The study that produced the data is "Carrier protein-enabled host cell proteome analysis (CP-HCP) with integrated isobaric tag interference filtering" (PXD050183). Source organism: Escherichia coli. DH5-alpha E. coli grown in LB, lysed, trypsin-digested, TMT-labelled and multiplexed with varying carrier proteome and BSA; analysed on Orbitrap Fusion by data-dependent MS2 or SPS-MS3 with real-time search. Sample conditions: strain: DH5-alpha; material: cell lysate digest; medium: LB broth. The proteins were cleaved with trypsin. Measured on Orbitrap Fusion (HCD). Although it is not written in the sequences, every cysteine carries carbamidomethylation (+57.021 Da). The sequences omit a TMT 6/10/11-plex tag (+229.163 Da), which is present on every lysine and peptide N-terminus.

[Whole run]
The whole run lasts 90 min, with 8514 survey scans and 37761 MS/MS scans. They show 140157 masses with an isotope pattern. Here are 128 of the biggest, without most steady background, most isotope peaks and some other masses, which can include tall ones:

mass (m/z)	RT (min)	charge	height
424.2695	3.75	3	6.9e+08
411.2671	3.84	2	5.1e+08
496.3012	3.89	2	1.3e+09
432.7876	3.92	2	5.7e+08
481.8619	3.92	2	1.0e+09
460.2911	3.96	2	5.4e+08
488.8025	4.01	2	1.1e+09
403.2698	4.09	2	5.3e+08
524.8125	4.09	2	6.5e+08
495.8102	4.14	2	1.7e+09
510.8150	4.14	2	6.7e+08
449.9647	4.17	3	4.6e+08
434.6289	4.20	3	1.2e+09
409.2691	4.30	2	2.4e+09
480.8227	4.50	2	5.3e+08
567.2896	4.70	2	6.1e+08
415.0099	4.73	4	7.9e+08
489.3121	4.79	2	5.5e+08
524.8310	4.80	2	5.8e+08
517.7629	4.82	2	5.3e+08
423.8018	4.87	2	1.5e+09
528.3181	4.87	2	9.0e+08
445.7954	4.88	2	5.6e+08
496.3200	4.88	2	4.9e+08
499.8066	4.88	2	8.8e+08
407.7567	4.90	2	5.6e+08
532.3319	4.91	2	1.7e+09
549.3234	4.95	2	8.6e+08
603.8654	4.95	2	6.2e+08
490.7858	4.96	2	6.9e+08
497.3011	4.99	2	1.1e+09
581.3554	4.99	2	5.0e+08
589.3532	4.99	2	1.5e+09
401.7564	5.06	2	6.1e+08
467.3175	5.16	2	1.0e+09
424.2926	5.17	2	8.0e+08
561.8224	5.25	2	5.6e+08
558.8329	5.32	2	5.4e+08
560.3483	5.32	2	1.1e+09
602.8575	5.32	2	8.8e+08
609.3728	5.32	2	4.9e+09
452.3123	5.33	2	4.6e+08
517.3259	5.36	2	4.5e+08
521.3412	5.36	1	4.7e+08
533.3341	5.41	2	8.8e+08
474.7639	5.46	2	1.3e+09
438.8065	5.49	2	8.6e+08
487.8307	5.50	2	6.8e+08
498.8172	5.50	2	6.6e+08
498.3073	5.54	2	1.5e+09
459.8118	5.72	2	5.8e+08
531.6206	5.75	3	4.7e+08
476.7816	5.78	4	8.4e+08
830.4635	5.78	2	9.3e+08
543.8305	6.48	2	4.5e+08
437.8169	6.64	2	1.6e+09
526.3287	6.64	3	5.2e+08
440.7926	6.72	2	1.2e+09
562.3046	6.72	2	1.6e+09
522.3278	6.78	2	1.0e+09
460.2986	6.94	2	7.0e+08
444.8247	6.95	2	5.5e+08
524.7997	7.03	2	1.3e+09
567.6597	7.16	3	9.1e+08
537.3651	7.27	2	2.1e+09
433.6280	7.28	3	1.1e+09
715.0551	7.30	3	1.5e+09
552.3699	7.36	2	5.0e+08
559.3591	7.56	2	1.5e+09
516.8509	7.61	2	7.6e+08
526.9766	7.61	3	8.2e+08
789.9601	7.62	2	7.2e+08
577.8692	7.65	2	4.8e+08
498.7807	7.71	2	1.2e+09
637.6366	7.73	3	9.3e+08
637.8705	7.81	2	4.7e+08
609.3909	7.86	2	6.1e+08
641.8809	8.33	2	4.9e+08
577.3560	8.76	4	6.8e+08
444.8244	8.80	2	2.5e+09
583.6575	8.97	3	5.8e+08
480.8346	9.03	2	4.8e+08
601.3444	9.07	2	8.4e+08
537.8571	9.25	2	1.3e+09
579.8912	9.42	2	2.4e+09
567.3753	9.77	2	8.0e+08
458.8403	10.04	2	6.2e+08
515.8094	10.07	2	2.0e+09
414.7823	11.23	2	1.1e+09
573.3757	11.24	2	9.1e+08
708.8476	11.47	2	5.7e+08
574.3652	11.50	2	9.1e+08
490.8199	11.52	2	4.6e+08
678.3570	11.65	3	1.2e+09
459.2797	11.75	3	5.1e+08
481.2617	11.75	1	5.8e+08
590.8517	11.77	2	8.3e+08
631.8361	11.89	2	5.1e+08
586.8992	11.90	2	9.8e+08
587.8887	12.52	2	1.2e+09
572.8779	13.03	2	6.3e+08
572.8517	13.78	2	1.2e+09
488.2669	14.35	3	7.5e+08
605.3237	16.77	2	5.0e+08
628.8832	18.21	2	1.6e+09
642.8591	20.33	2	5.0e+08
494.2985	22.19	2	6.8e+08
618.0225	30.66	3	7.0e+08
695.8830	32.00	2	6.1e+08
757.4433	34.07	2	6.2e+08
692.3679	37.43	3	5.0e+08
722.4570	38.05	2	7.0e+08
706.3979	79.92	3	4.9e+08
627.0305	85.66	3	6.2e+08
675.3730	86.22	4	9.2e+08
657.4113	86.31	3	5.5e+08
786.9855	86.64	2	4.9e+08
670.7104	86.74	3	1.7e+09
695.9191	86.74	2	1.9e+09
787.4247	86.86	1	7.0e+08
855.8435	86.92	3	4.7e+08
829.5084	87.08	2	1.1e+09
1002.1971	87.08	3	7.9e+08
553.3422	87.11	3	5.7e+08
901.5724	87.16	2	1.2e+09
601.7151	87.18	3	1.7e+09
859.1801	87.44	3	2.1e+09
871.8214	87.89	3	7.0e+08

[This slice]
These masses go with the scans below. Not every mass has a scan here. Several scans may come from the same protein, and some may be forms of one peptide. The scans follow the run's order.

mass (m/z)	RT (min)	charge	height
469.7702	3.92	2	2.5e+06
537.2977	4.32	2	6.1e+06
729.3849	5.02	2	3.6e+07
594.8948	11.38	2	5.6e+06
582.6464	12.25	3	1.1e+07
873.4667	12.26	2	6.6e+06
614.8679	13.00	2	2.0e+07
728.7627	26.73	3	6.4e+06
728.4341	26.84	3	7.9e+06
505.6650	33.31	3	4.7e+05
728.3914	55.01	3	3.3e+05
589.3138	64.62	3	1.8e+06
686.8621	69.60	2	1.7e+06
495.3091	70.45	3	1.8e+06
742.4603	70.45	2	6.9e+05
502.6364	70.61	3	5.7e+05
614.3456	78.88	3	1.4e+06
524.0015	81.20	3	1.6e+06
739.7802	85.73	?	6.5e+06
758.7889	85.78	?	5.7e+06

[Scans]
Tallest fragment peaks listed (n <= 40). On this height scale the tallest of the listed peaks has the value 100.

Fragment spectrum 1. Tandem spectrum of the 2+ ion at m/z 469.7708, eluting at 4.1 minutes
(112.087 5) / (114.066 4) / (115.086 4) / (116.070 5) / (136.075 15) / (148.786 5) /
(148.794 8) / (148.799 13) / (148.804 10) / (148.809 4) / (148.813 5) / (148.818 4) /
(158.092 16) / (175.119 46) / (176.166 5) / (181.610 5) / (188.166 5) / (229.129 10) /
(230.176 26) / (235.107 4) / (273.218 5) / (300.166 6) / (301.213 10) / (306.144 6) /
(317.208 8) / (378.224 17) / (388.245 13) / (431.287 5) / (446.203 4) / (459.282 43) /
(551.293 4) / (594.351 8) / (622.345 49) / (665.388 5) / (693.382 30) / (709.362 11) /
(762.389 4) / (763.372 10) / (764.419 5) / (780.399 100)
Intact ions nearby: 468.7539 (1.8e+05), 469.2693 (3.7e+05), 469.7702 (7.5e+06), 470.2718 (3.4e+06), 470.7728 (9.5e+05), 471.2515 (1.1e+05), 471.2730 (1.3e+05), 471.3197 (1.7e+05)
Candidate sequences:
1. SAAYAAR 0.98
Source protein: S-adenosylmethionine synthase (metK, P0A819)
Fragment annotation:
(112.087 5) = R-NH3 immonium / (114.066 4) = n/a / (115.086 4) = n/a / (116.070 5) = n/a / (136.075 15) = Y immonium / (148.786 5) = n/a /
(148.794 8) = n/a / (148.799 13) = n/a / (148.804 10) = n/a / (148.809 4) = n/a / (148.813 5) = n/a / (148.818 4) = n/a /
(158.092 16) = y1-NH3 / (175.119 46) = y1 / (176.166 5) = n/a / (181.610 5) = n/a / (188.166 5) = n/a / (229.129 10) = y2-NH3 /
(230.176 26) = n/a / (235.107 4) = int AY / (273.218 5) = n/a / (300.166 6) = y3-NH3 / (301.213 10) = n/a / (306.144 6) = int AAY /
(317.208 8) = b1 / (378.224 17) = n/a / (388.245 13) = b2 / (431.287 5) = a3 / (446.203 4) = n/a / (459.282 43) = b3 /
(551.293 4) = y5 / (594.351 8) = a4 / (622.345 49) = b4 / (665.388 5) = a5 / (693.382 30) = b5 / (709.362 11) = n/a /
(762.389 4) = n/a / (763.372 10) = n/a / (764.419 5) = b6 / (780.399 100) = n/a

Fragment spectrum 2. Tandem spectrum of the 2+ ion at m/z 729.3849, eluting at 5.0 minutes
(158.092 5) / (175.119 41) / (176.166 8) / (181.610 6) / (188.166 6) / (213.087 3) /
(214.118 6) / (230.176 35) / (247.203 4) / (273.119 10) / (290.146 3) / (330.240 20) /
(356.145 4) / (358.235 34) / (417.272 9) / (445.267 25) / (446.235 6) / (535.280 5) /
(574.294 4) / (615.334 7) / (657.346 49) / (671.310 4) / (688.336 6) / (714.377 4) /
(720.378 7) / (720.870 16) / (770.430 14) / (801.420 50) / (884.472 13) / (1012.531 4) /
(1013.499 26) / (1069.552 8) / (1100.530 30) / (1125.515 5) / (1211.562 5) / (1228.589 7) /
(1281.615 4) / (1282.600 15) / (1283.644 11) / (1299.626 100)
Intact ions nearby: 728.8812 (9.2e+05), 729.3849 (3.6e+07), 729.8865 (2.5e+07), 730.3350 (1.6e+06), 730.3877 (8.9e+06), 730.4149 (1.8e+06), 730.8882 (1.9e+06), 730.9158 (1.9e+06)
Candidate sequences:
1. QSPDINQGVDR 0.99
Source protein: S-adenosylmethionine synthase (metK, P0A819)
Fragment annotation:
(158.092 5) = y1-NH3 / (175.119 41) = y1 / (176.166 8) = n/a / (181.610 6) = n/a / (188.166 6) = n/a / (213.087 3) = int PD /
(214.118 6) = n/a / (230.176 35) = n/a / (247.203 4) = n/a / (273.119 10) = y2-NH3 / (290.146 3) = y2 / (330.240 20) = a1 /
(356.145 4) = n/a / (358.235 34) = b1 / (417.272 9) = a2 / (445.267 25) = b2 / (446.235 6) = y4 / (535.280 5) = n/a /
(574.294 4) = y5 / (615.334 7) = n/a / (657.346 49) = b4 / (671.310 4) = y6-NH3 / (688.336 6) = y6 / (714.377 4) = n/a /
(720.378 7) = precursor-H2O++ / (720.870 16) = precursor-NH3++ / (770.430 14) = b5 / (801.420 50) = y7 / (884.472 13) = b6 / (1012.531 4) = b7 /
(1013.499 26) = y9 / (1069.552 8) = b8 / (1100.530 30) = y10 / (1125.515 5) = n/a / (1211.562 5) = n/a / (1228.589 7) = n/a /
(1281.615 4) = n/a / (1282.600 15) = n/a / (1283.644 11) = b10 / (1299.626 100) = n/a

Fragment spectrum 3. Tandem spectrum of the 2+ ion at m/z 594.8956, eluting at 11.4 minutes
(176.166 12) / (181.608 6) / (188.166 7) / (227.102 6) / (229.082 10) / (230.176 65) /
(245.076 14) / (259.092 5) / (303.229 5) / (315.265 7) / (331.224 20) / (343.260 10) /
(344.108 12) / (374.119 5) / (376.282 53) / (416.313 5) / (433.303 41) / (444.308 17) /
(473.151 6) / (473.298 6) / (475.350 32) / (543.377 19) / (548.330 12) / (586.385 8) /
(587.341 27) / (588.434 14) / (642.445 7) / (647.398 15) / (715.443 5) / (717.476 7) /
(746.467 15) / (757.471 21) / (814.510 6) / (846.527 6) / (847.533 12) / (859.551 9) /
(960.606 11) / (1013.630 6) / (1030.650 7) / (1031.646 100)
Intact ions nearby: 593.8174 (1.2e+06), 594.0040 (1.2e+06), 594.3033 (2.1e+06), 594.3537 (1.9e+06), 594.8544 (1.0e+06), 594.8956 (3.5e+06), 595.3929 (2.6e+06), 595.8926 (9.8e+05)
Candidate sequences:
1. LGASGVVK 0.30
Source protein: PTS system N-acetylglucosamine-specific EIICBA component (nagE, P09323), if the peptide is right
Fragment annotation:
(176.166 12) = n/a / (181.608 6) = n/a / (188.166 7) = n/a / (227.102 6) = n/a / (229.082 10) = n/a / (230.176 65) = n/a /
(245.076 14) = n/a / (259.092 5) = n/a / (303.229 5) = n/a / (315.265 7) = a1 / (331.224 20) = n/a / (343.260 10) = b1 /
(344.108 12) = n/a / (374.119 5) = n/a / (376.282 53) = y1 / (416.313 5) = n/a / (433.303 41) = n/a / (444.308 17) = n/a /
(473.151 6) = n/a / (473.298 6) = n/a / (475.350 32) = y2 / (543.377 19) = n/a / (548.330 12) = n/a / (586.385 8) = precursor-NH3++ /
(587.341 27) = n/a / (588.434 14) = n/a / (642.445 7) = n/a / (647.398 15) = n/a / (715.443 5) = n/a / (717.476 7) = n/a /
(746.467 15) = n/a / (757.471 21) = n/a / (814.510 6) = n/a / (846.527 6) = y7 / (847.533 12) = n/a / (859.551 9) = n/a /
(960.606 11) = n/a / (1013.630 6) = n/a / (1030.650 7) = n/a / (1031.646 100) = n/a

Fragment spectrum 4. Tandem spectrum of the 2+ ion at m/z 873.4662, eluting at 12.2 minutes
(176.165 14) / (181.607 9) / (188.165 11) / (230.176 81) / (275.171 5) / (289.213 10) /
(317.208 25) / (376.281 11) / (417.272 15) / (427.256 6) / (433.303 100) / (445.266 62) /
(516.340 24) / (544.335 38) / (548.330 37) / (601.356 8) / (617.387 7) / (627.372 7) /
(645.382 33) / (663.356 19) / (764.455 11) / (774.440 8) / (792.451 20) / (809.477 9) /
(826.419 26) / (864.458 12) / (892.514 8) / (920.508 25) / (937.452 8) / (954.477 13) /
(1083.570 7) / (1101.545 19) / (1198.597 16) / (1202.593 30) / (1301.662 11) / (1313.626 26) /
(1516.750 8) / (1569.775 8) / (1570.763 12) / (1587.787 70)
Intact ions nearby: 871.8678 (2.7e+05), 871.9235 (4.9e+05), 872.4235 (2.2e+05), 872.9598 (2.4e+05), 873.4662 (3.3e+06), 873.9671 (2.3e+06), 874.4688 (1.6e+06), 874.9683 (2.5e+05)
Candidate sequences:
1. SQVTFQYDDGK 0.99
Source protein: S-adenosylmethionine synthase (metK, P0A819)
Fragment annotation:
(176.165 14) = n/a / (181.607 9) = n/a / (188.165 11) = n/a / (230.176 81) = n/a / (275.171 5) = n/a / (289.213 10) = a1 /
(317.208 25) = b1 / (376.281 11) = y1 / (417.272 15) = a2 / (427.256 6) = b2-H2O / (433.303 100) = y2 / (445.266 62) = b2 /
(516.340 24) = a3 / (544.335 38) = b3 / (548.330 37) = y3 / (601.356 8) = n/a / (617.387 7) = a4 / (627.372 7) = b4-H2O /
(645.382 33) = b4 / (663.356 19) = y4 / (764.455 11) = a5 / (774.440 8) = b5-H2O / (792.451 20) = b5 / (809.477 9) = n/a /
(826.419 26) = y5 / (864.458 12) = precursor-H2O++ / (892.514 8) = a6 / (920.508 25) = b6 / (937.452 8) = y6-NH3 / (954.477 13) = y6 /
(1083.570 7) = b7 / (1101.545 19) = y7 / (1198.597 16) = b8 / (1202.593 30) = y8 / (1301.662 11) = y9 / (1313.626 26) = b9 /
(1516.750 8) = n/a / (1569.775 8) = n/a / (1570.763 12) = n/a / (1587.787 70) = n/a

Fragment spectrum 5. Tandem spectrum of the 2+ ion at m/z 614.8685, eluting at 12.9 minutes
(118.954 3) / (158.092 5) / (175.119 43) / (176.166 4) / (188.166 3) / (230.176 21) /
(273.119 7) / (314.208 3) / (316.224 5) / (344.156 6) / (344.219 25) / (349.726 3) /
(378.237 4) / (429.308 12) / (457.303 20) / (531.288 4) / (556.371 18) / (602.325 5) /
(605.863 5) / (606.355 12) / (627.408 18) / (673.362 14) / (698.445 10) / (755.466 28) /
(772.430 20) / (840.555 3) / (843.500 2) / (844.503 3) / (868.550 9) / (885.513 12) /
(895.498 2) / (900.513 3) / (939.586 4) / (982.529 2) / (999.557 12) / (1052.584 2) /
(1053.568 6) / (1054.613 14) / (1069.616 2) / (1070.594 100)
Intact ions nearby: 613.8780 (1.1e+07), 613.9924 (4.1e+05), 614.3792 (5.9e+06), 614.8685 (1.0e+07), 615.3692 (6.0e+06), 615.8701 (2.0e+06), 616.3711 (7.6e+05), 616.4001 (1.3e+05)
Candidate sequences:
1. NIVAAGLADR 0.99
Source protein: S-adenosylmethionine synthase (metK, P0A819)
Fragment annotation:
(118.954 3) = n/a / (158.092 5) = y1-NH3 / (175.119 43) = y1 / (176.166 4) = n/a / (188.166 3) = n/a / (230.176 21) = n/a /
(273.119 7) = y2-NH3 / (314.208 3) = n/a / (316.224 5) = a1 / (344.156 6) = y3-NH3 / (344.219 25) = b1 / (349.726 3) = n/a /
(378.237 4) = n/a / (429.308 12) = a2 / (457.303 20) = b2 / (531.288 4) = y5 / (556.371 18) = b3 / (602.325 5) = y6 /
(605.863 5) = precursor-H2O++ / (606.355 12) = precursor-NH3++ / (627.408 18) = b4 / (673.362 14) = y7 / (698.445 10) = b5 / (755.466 28) = b6 /
(772.430 20) = y8 / (840.555 3) = a7 / (843.500 2) = n/a / (844.503 3) = n/a / (868.550 9) = b7 / (885.513 12) = y9 /
(895.498 2) = n/a / (900.513 3) = n/a / (939.586 4) = b8 / (982.529 2) = n/a / (999.557 12) = n/a / (1052.584 2) = n/a /
(1053.568 6) = n/a / (1054.613 14) = b9 / (1069.616 2) = n/a / (1070.594 100) = n/a

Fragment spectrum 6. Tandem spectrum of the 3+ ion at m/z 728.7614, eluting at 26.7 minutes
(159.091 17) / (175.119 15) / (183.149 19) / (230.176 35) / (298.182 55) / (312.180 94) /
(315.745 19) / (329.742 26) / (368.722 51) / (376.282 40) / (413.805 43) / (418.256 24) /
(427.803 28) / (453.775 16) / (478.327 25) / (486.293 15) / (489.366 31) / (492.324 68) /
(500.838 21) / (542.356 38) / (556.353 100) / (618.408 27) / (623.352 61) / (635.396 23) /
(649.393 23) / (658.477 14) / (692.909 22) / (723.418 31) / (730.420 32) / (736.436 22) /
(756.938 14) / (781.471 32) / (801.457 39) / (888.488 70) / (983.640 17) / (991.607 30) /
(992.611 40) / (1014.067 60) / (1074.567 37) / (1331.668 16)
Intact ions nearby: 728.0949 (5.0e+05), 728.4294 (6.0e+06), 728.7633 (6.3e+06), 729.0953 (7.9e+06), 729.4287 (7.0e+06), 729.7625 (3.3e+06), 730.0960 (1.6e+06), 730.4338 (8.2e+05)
Candidate sequences:
1. AQGHIVAGQTPLYEIK as its M+1 isotope 0.95
Source protein: PTS system N-acetylglucosamine-specific EIICBA component (nagE, P09323)
Fragment annotation:
(159.091 17) = n/a / (175.119 15) = n/a / (183.149 19) = n/a / (230.176 35) = n/a / (298.182 55) = n/a / (312.180 94) = b4++ /
(315.745 19) = n/a / (329.742 26) = n/a / (368.722 51) = b5++ / (376.282 40) = y1 / (413.805 43) = n/a / (418.256 24) = b6++ /
(427.803 28) = n/a / (453.775 16) = b7++ / (478.327 25) = n/a / (486.293 15) = b3 / (489.366 31) = y2 / (492.324 68) = n/a /
(500.838 21) = n/a / (542.356 38) = n/a / (556.353 100) = n/a / (618.408 27) = y3 / (623.352 61) = b4 / (635.396 23) = n/a /
(649.393 23) = n/a / (658.477 14) = n/a / (692.909 22) = b12-H2O++ / (723.418 31) = n/a / (730.420 32) = n/a / (736.436 22) = b5 /
(756.938 14) = n/a / (781.471 32) = y4 / (801.457 39) = n/a / (888.488 70) = n/a / (983.640 17) = n/a / (991.607 30) = y6 /
(992.611 40) = y6 M+1 / (1014.067 60) = n/a / (1074.567 37) = n/a / (1331.668 16) = n/a

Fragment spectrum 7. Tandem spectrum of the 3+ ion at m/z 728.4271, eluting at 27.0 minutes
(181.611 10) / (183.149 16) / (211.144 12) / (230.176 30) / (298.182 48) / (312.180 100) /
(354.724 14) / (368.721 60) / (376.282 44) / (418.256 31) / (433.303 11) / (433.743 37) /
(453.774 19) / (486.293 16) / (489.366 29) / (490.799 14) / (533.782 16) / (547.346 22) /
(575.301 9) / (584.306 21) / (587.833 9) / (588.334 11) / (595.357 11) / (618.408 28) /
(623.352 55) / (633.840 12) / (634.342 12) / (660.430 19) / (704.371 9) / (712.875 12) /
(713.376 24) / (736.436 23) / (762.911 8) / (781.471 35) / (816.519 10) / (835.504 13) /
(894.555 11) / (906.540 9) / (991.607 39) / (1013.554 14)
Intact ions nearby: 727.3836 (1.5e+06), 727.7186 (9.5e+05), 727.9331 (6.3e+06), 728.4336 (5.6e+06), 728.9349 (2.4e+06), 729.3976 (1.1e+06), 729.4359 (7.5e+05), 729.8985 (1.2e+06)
Candidate sequences:
1. AQGHIVAGQTPLYEIK 0.99
Source protein: PTS system N-acetylglucosamine-specific EIICBA component (nagE, P09323)
Fragment annotation:
(181.611 10) = n/a / (183.149 16) = int PL-CO / (211.144 12) = int PL / (230.176 30) = n/a / (298.182 48) = n/a / (312.180 100) = b4++ /
(354.724 14) = n/a / (368.721 60) = b5++ / (376.282 44) = y1 / (418.256 31) = b6++ / (433.303 11) = n/a / (433.743 37) = n/a /
(453.774 19) = b7++ / (486.293 16) = b3 / (489.366 29) = y2 / (490.799 14) = n/a / (533.782 16) = n/a / (547.346 22) = n/a /
(575.301 9) = n/a / (584.306 21) = n/a / (587.833 9) = b10-H2O++ / (588.334 11) = b10-H2O++ M+1 / (595.357 11) = a4 / (618.408 28) = y3 /
(623.352 55) = b4 / (633.840 12) = n/a / (634.342 12) = n/a / (660.430 19) = n/a / (704.371 9) = n/a / (712.875 12) = n/a /
(713.376 24) = n/a / (736.436 23) = b5 / (762.911 8) = n/a / (781.471 35) = y4 / (816.519 10) = n/a / (835.504 13) = b6 /
(894.555 11) = y5 / (906.540 9) = b7 / (991.607 39) = y6 / (1013.554 14) = n/a

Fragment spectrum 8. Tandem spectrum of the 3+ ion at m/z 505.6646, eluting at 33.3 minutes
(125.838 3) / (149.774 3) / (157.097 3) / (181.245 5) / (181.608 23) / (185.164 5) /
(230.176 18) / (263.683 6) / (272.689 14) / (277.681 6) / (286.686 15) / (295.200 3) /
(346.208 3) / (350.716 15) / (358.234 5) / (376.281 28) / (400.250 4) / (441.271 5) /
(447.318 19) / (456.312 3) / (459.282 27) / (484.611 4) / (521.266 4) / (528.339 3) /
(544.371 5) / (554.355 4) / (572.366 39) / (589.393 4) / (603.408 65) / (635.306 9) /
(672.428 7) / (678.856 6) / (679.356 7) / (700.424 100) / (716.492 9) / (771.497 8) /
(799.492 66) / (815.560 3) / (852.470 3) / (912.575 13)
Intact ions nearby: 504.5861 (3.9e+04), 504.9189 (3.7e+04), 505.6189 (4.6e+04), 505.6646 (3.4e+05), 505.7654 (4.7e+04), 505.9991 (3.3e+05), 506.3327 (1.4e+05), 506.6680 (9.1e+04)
Candidate sequences:
1. QTIQVIVGAK 0.99
Source protein: PTS system N-acetylglucosamine-specific EIICBA component (nagE, P09323)
Fragment annotation:
(125.838 3) = n/a / (149.774 3) = n/a / (157.097 3) = int VG / (181.245 5) = n/a / (181.608 23) = n/a / (185.164 5) = n/a /
(230.176 18) = n/a / (263.683 6) = n/a / (272.689 14) = n/a / (277.681 6) = n/a / (286.686 15) = n/a / (295.200 3) = n/a /
(346.208 3) = n/a / (350.716 15) = n/a / (358.234 5) = b1 / (376.281 28) = y1 / (400.250 4) = n/a / (441.271 5) = b2-H2O /
(447.318 19) = y2 / (456.312 3) = n/a / (459.282 27) = b2 / (484.611 4) = n/a / (521.266 4) = n/a / (528.339 3) = n/a /
(544.371 5) = a3 / (554.355 4) = b3-H2O / (572.366 39) = b3 / (589.393 4) = n/a / (603.408 65) = y4 / (635.306 9) = n/a /
(672.428 7) = a4 / (678.856 6) = n/a / (679.356 7) = n/a / (700.424 100) = b4 / (716.492 9) = y5 / (771.497 8) = a5 /
(799.492 66) = b5 / (815.560 3) = y6 / (852.470 3) = n/a / (912.575 13) = b6

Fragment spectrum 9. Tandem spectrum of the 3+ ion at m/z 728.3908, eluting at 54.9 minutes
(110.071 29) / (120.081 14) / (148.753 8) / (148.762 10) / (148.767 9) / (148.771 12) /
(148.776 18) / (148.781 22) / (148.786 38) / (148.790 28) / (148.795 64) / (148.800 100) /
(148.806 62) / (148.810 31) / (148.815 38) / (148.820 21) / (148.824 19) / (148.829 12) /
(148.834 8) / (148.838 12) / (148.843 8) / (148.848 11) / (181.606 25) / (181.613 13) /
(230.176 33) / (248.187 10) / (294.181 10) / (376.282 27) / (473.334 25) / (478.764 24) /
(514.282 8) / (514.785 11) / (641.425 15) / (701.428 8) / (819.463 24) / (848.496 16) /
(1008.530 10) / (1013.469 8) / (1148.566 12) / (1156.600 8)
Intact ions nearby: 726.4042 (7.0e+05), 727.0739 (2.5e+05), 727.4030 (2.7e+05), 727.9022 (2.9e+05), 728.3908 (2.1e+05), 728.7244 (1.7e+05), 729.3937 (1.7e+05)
Candidate sequences:
1. IFNTNHAFCLETEK as its M+1 isotope 0.80
Source protein: PTS system N-acetylglucosamine-specific EIICBA component (nagE, P09323), if the peptide is right
Fragment annotation:
(110.071 29) = H immonium / (120.081 14) = F immonium / (148.753 8) = n/a / (148.762 10) = n/a / (148.767 9) = n/a / (148.771 12) = n/a /
(148.776 18) = n/a / (148.781 22) = n/a / (148.786 38) = n/a / (148.790 28) = n/a / (148.795 64) = n/a / (148.800 100) = n/a /
(148.806 62) = n/a / (148.810 31) = n/a / (148.815 38) = n/a / (148.820 21) = n/a / (148.824 19) = n/a / (148.829 12) = n/a /
(148.834 8) = n/a / (148.838 12) = n/a / (148.843 8) = n/a / (148.848 11) = n/a / (181.606 25) = n/a / (181.613 13) = n/a /
(230.176 33) = n/a / (248.187 10) = n/a / (294.181 10) = n/a / (376.282 27) = y1 / (473.334 25) = n/a / (478.764 24) = b6++ /
(514.282 8) = b7++ / (514.785 11) = b7++ M+1 / (641.425 15) = n/a / (701.428 8) = n/a / (819.463 24) = b5 / (848.496 16) = y5 /
(1008.530 10) = y6 / (1013.469 8) = n/a / (1148.566 12) = n/a / (1156.600 8) = n/a

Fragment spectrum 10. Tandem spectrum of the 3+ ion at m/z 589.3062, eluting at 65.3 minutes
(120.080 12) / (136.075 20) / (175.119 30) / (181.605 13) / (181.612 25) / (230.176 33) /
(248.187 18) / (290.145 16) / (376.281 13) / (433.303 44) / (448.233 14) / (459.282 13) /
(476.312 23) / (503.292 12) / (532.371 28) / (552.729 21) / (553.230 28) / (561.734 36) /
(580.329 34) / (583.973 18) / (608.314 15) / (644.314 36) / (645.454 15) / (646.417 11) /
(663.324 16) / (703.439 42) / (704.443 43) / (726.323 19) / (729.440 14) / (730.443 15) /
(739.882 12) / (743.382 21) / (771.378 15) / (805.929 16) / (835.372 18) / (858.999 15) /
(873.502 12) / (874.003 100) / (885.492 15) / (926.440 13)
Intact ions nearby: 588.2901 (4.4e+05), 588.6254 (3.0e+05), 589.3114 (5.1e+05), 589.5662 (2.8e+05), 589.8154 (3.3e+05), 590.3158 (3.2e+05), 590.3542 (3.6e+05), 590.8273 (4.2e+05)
Candidate sequences:
1. FVIGGPMGDCGLTGR 0.99
Source protein: S-adenosylmethionine synthase (metK, P0A819)
Fragment annotation:
(120.080 12) = F immonium / (136.075 20) = n/a / (175.119 30) = y1 / (181.605 13) = n/a / (181.612 25) = n/a / (230.176 33) = n/a /
(248.187 18) = n/a / (290.145 16) = n/a / (376.281 13) = n/a / (433.303 44) = n/a / (448.233 14) = n/a / (459.282 13) = n/a /
(476.312 23) = b2 / (503.292 12) = y5 / (532.371 28) = n/a / (552.729 21) = n/a / (553.230 28) = n/a / (561.734 36) = n/a /
(580.329 34) = n/a / (583.973 18) = n/a / (608.314 15) = n/a / (644.314 36) = n/a / (645.454 15) = n/a / (646.417 11) = b4 /
(663.324 16) = y6 / (703.439 42) = b5 / (704.443 43) = n/a / (726.323 19) = n/a / (729.440 14) = n/a / (730.443 15) = n/a /
(739.882 12) = n/a / (743.382 21) = n/a / (771.378 15) = n/a / (805.929 16) = n/a / (835.372 18) = y8 / (858.999 15) = n/a /
(873.502 12) = n/a / (874.003 100) = n/a / (885.492 15) = n/a / (926.440 13) = n/a

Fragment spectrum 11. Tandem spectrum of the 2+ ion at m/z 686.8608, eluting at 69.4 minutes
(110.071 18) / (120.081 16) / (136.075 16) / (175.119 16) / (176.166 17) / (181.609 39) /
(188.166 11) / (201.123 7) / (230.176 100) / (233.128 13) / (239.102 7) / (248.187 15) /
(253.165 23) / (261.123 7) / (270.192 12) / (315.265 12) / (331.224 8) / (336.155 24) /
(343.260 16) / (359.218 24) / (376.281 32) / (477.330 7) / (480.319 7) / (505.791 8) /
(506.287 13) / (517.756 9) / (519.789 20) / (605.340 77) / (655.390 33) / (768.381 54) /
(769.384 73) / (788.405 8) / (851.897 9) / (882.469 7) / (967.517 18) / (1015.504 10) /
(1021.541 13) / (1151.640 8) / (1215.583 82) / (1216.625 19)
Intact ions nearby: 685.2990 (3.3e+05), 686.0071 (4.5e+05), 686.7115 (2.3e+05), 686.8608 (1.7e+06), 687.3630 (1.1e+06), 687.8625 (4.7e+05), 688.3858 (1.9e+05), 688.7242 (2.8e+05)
Candidate sequences:
1. EFFDLRPYG 0.98
Source protein: S-adenosylmethionine synthase (metK, P0A819)
Fragment annotation:
(110.071 18) = n/a / (120.081 16) = F immonium / (136.075 16) = Y immonium / (175.119 16) = n/a / (176.166 17) = n/a / (181.609 39) = n/a /
(188.166 11) = n/a / (201.123 7) = n/a / (230.176 100) = n/a / (233.128 13) = n/a / (239.102 7) = y2 / (248.187 15) = n/a /
(253.165 23) = n/a / (261.123 7) = n/a / (270.192 12) = n/a / (315.265 12) = n/a / (331.224 8) = a1 / (336.155 24) = y3 /
(343.260 16) = n/a / (359.218 24) = b1 / (376.281 32) = n/a / (477.330 7) = n/a / (480.319 7) = n/a / (505.791 8) = n/a /
(506.287 13) = b2 / (517.756 9) = n/a / (519.789 20) = n/a / (605.340 77) = y5 / (655.390 33) = n/a / (768.381 54) = b4 /
(769.384 73) = n/a / (788.405 8) = n/a / (851.897 9) = n/a / (882.469 7) = n/a / (967.517 18) = n/a / (1015.504 10) = n/a /
(1021.541 13) = n/a / (1151.640 8) = n/a / (1215.583 82) = n/a / (1216.625 19) = n/a

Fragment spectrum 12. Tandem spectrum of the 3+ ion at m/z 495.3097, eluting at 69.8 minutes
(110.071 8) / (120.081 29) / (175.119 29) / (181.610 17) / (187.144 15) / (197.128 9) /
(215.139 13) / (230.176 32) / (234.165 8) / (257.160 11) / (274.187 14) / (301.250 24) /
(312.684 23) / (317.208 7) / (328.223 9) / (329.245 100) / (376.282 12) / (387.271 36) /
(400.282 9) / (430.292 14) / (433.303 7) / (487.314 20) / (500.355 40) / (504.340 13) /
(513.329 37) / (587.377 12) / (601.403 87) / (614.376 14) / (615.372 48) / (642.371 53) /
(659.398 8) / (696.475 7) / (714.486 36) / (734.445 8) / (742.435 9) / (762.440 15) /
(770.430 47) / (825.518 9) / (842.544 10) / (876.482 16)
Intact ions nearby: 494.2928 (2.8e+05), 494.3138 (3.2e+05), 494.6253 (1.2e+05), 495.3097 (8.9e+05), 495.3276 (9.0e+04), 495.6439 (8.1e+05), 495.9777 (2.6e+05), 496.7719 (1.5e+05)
Candidate sequences:
1. VPSEQLTLLVR 0.99
Source protein: S-adenosylmethionine synthase (metK, P0A819)
Fragment annotation:
(110.071 8) = n/a / (120.081 29) = n/a / (175.119 29) = y1 / (181.610 17) = n/a / (187.144 15) = int LT-CO / (197.128 9) = int LT-H2O /
(215.139 13) = int LT / (230.176 32) = n/a / (234.165 8) = n/a / (257.160 11) = y2-NH3 / (274.187 14) = y2 / (301.250 24) = n/a /
(312.684 23) = n/a / (317.208 7) = n/a / (328.223 9) = int LTL / (329.245 100) = n/a / (376.282 12) = n/a / (387.271 36) = y3 /
(400.282 9) = n/a / (430.292 14) = n/a / (433.303 7) = n/a / (487.314 20) = n/a / (500.355 40) = y4 / (504.340 13) = n/a /
(513.329 37) = n/a / (587.377 12) = n/a / (601.403 87) = y5 / (614.376 14) = n/a / (615.372 48) = n/a / (642.371 53) = b4 /
(659.398 8) = n/a / (696.475 7) = y6-H2O / (714.486 36) = y6 / (734.445 8) = n/a / (742.435 9) = n/a / (762.440 15) = n/a /
(770.430 47) = b5 / (825.518 9) = y7-NH3 / (842.544 10) = y7 / (876.482 16) = n/a

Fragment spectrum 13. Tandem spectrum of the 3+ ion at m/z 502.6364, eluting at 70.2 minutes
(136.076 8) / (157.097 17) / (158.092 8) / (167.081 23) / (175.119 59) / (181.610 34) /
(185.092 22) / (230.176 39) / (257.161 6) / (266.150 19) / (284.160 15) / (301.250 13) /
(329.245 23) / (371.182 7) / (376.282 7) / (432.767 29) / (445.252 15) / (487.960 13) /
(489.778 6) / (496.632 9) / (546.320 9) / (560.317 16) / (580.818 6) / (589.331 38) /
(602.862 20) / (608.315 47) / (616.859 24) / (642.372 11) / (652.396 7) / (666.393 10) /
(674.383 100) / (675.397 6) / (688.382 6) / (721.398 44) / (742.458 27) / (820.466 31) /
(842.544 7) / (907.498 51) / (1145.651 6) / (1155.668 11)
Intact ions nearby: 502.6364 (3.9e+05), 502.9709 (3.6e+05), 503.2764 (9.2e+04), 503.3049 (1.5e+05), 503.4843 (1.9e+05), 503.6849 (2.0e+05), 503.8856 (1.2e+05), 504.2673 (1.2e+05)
Candidate sequences:
1. VPSEQLTLLVR, carrying a sodium ion in place of a proton (+21.982 Da) at an undetermined site 0.35
Source protein: S-adenosylmethionine synthase (metK, P0A819), if the peptide is right
Fragment annotation:
(136.076 8) = n/a / (157.097 17) = n/a / (158.092 8) = y1-NH3 / (167.081 23) = n/a / (175.119 59) = y1 / (181.610 34) = n/a /
(185.092 22) = n/a / (230.176 39) = n/a / (257.161 6) = y2-NH3 / (266.150 19) = n/a / (284.160 15) = n/a / (301.250 13) = n/a /
(329.245 23) = b1 / (371.182 7) = n/a / (376.282 7) = n/a / (432.767 29) = n/a / (445.252 15) = n/a / (487.960 13) = n/a /
(489.778 6) = n/a / (496.632 9) = precursor-H2O+++ / (546.320 9) = n/a / (560.317 16) = n/a / (580.818 6) = y10-NH3++ / (589.331 38) = y10++ /
(602.862 20) = n/a / (608.315 47) = n/a / (616.859 24) = n/a / (642.372 11) = n/a / (652.396 7) = n/a / (666.393 10) = n/a /
(674.383 100) = n/a / (675.397 6) = n/a / (688.382 6) = n/a / (721.398 44) = n/a / (742.458 27) = n/a / (820.466 31) = n/a /
(842.544 7) = y7 / (907.498 51) = n/a / (1145.651 6) = n/a / (1155.668 11) = n/a

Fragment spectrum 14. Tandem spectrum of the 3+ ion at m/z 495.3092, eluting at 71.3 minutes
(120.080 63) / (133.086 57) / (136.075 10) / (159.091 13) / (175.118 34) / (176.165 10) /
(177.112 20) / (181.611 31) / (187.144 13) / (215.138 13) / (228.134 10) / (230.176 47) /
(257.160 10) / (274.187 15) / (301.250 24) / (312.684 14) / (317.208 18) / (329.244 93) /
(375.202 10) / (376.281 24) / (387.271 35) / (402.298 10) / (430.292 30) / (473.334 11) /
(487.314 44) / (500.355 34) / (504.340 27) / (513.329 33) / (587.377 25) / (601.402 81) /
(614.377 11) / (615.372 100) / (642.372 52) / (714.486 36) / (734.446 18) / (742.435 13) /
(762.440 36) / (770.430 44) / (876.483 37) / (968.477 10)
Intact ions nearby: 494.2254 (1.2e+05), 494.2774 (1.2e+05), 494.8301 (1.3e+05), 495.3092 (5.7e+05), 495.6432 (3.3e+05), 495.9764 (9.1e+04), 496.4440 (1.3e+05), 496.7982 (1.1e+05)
The same precursor as scan 12, but 2 min later. Shared peaks include scan 12's b4, b5, y1, y2, y3, y4, y5 and y6.
Candidate sequences:
1. VPSEQLTLLVR 0.99
Source protein: S-adenosylmethionine synthase (metK, P0A819)
Fragment annotation:
(120.080 63) = n/a / (133.086 57) = n/a / (136.075 10) = n/a / (159.091 13) = n/a / (175.118 34) = y1 / (176.165 10) = n/a /
(177.112 20) = n/a / (181.611 31) = n/a / (187.144 13) = int LT-CO / (215.138 13) = int LT / (228.134 10) = n/a / (230.176 47) = n/a /
(257.160 10) = y2-NH3 / (274.187 15) = y2 / (301.250 24) = n/a / (312.684 14) = n/a / (317.208 18) = n/a / (329.244 93) = n/a /
(375.202 10) = n/a / (376.281 24) = n/a / (387.271 35) = y3 / (402.298 10) = n/a / (430.292 30) = n/a / (473.334 11) = n/a /
(487.314 44) = n/a / (500.355 34) = y4 / (504.340 27) = n/a / (513.329 33) = n/a / (587.377 25) = n/a / (601.402 81) = y5 /
(614.377 11) = n/a / (615.372 100) = n/a / (642.372 52) = b4 / (714.486 36) = y6 / (734.446 18) = n/a / (742.435 13) = n/a /
(762.440 36) = n/a / (770.430 44) = b5 / (876.483 37) = n/a / (968.477 10) = n/a

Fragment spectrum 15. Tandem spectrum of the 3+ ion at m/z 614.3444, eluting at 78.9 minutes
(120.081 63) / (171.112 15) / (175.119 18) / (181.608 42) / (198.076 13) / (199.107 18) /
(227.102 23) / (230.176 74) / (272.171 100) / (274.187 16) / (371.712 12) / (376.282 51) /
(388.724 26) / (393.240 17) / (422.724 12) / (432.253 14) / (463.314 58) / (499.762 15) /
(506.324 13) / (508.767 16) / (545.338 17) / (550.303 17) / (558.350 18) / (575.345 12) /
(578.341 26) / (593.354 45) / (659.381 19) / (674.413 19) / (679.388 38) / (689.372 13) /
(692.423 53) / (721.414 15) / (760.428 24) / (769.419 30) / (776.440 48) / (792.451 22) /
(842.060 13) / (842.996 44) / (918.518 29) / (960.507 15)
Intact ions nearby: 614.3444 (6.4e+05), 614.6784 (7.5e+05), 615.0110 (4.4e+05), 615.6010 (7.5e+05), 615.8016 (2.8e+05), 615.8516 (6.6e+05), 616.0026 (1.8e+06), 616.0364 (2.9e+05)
Candidate sequences:
1. AMLNTLNVGPTLDPR 0.90
Source protein: ECA polysaccharide chain length modulation protein (wzzE, P0AG01)
Fragment annotation:
(120.081 63) = n/a / (171.112 15) = n/a / (175.119 18) = y1 / (181.608 42) = n/a / (198.076 13) = n/a / (199.107 18) = n/a /
(227.102 23) = n/a / (230.176 74) = n/a / (272.171 100) = y2 / (274.187 16) = n/a / (371.712 12) = n/a / (376.282 51) = n/a /
(388.724 26) = n/a / (393.240 17) = n/a / (422.724 12) = n/a / (432.253 14) = b2 / (463.314 58) = n/a / (499.762 15) = n/a /
(506.324 13) = n/a / (508.767 16) = n/a / (545.338 17) = b3 / (550.303 17) = n/a / (558.350 18) = n/a / (575.345 12) = n/a /
(578.341 26) = n/a / (593.354 45) = n/a / (659.381 19) = b4 / (674.413 19) = n/a / (679.388 38) = n/a / (689.372 13) = n/a /
(692.423 53) = n/a / (721.414 15) = n/a / (760.428 24) = b5 / (769.419 30) = n/a / (776.440 48) = n/a / (792.451 22) = n/a /
(842.060 13) = n/a / (842.996 44) = n/a / (918.518 29) = n/a / (960.507 15) = n/a

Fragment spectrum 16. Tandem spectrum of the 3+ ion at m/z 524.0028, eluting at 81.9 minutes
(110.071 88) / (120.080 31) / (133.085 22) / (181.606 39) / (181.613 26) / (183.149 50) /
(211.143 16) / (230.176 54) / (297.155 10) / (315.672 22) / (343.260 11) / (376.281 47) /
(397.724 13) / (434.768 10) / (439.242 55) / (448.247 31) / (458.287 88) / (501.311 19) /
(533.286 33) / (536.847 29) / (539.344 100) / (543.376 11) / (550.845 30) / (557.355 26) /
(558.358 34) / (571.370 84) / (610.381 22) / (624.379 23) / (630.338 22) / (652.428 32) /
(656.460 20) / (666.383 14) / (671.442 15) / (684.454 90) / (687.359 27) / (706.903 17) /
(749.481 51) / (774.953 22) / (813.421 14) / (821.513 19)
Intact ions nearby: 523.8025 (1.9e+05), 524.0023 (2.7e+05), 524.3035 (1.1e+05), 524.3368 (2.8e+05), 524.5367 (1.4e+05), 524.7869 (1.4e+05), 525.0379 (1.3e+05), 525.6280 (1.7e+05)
Candidate sequences:
1. LDLLHPIYK 0.99
Source protein: S-adenosylmethionine synthase (metK, P0A819)
Fragment annotation:
(110.071 88) = H immonium / (120.080 31) = n/a / (133.085 22) = n/a / (181.606 39) = n/a / (181.613 26) = n/a / (183.149 50) = n/a /
(211.143 16) = n/a / (230.176 54) = n/a / (297.155 10) = n/a / (315.672 22) = n/a / (343.260 11) = b1 / (376.281 47) = y1 /
(397.724 13) = n/a / (434.768 10) = n/a / (439.242 55) = n/a / (448.247 31) = n/a / (458.287 88) = b2 / (501.311 19) = n/a /
(533.286 33) = n/a / (536.847 29) = n/a / (539.344 100) = y2 / (543.376 11) = a3 / (550.845 30) = n/a / (557.355 26) = n/a /
(558.358 34) = n/a / (571.370 84) = b3 / (610.381 22) = n/a / (624.379 23) = n/a / (630.338 22) = n/a / (652.428 32) = y3 /
(656.460 20) = a4 / (666.383 14) = n/a / (671.442 15) = n/a / (684.454 90) = b4 / (687.359 27) = n/a / (706.903 17) = n/a /
(749.481 51) = y4 / (774.953 22) = n/a / (813.421 14) = n/a / (821.513 19) = b5

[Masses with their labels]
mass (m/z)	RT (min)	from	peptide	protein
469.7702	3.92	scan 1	SAAYAAR	metK
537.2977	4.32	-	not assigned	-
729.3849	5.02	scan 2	QSPDINQGVDR	metK
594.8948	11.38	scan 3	LGASGVVK (only a guess)	nagE, if the peptide is right
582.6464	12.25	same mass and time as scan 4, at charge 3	SQVTFQYDDGK	metK
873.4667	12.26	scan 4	SQVTFQYDDGK	metK
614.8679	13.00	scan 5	NIVAAGLADR	metK
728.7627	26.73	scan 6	AQGHIVAGQTPLYEIK as its M+1 isotope	nagE
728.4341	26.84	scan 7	AQGHIVAGQTPLYEIK	nagE
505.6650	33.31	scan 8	QTIQVIVGAK	nagE
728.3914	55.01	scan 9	IFNTNHAFCLETEK as its M+1 isotope (uncertain)	nagE, if the peptide is right
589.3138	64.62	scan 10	FVIGGPMGDCGLTGR	metK
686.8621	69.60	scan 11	EFFDLRPYG	metK
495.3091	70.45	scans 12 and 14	VPSEQLTLLVR	metK
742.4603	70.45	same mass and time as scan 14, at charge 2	VPSEQLTLLVR	metK
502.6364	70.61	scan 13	VPSEQLTLLVR, carrying a sodium ion in place of a proton (+21.982 Da) at an undetermined site (only a guess)	metK, if the peptide is right
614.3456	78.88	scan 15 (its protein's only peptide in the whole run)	AMLNTLNVGPTLDPR	wzzE (rests on one peptide)
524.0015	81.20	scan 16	LDLLHPIYK	metK
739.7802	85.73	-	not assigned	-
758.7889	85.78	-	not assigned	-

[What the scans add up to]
- Scans 1, 2, 4, 5, 10, 11, 12, 14 and 16: 8 peptides of S-adenosylmethionine synthase (metK, P0A819). These scans cover residues 99-109, 167-177, 231-245, 274-280, 285-294, 321-340 and 345-353 of its 384 residues. Scan 13 may belong here too.
- Scans 6, 7 and 8: 2 peptides of PTS system N-acetylglucosamine-specific EIICBA component (nagE, P09323). These scans cover residues 445-454 and 632-647 of its 648 residues. Scans 3 and 9 may belong here too.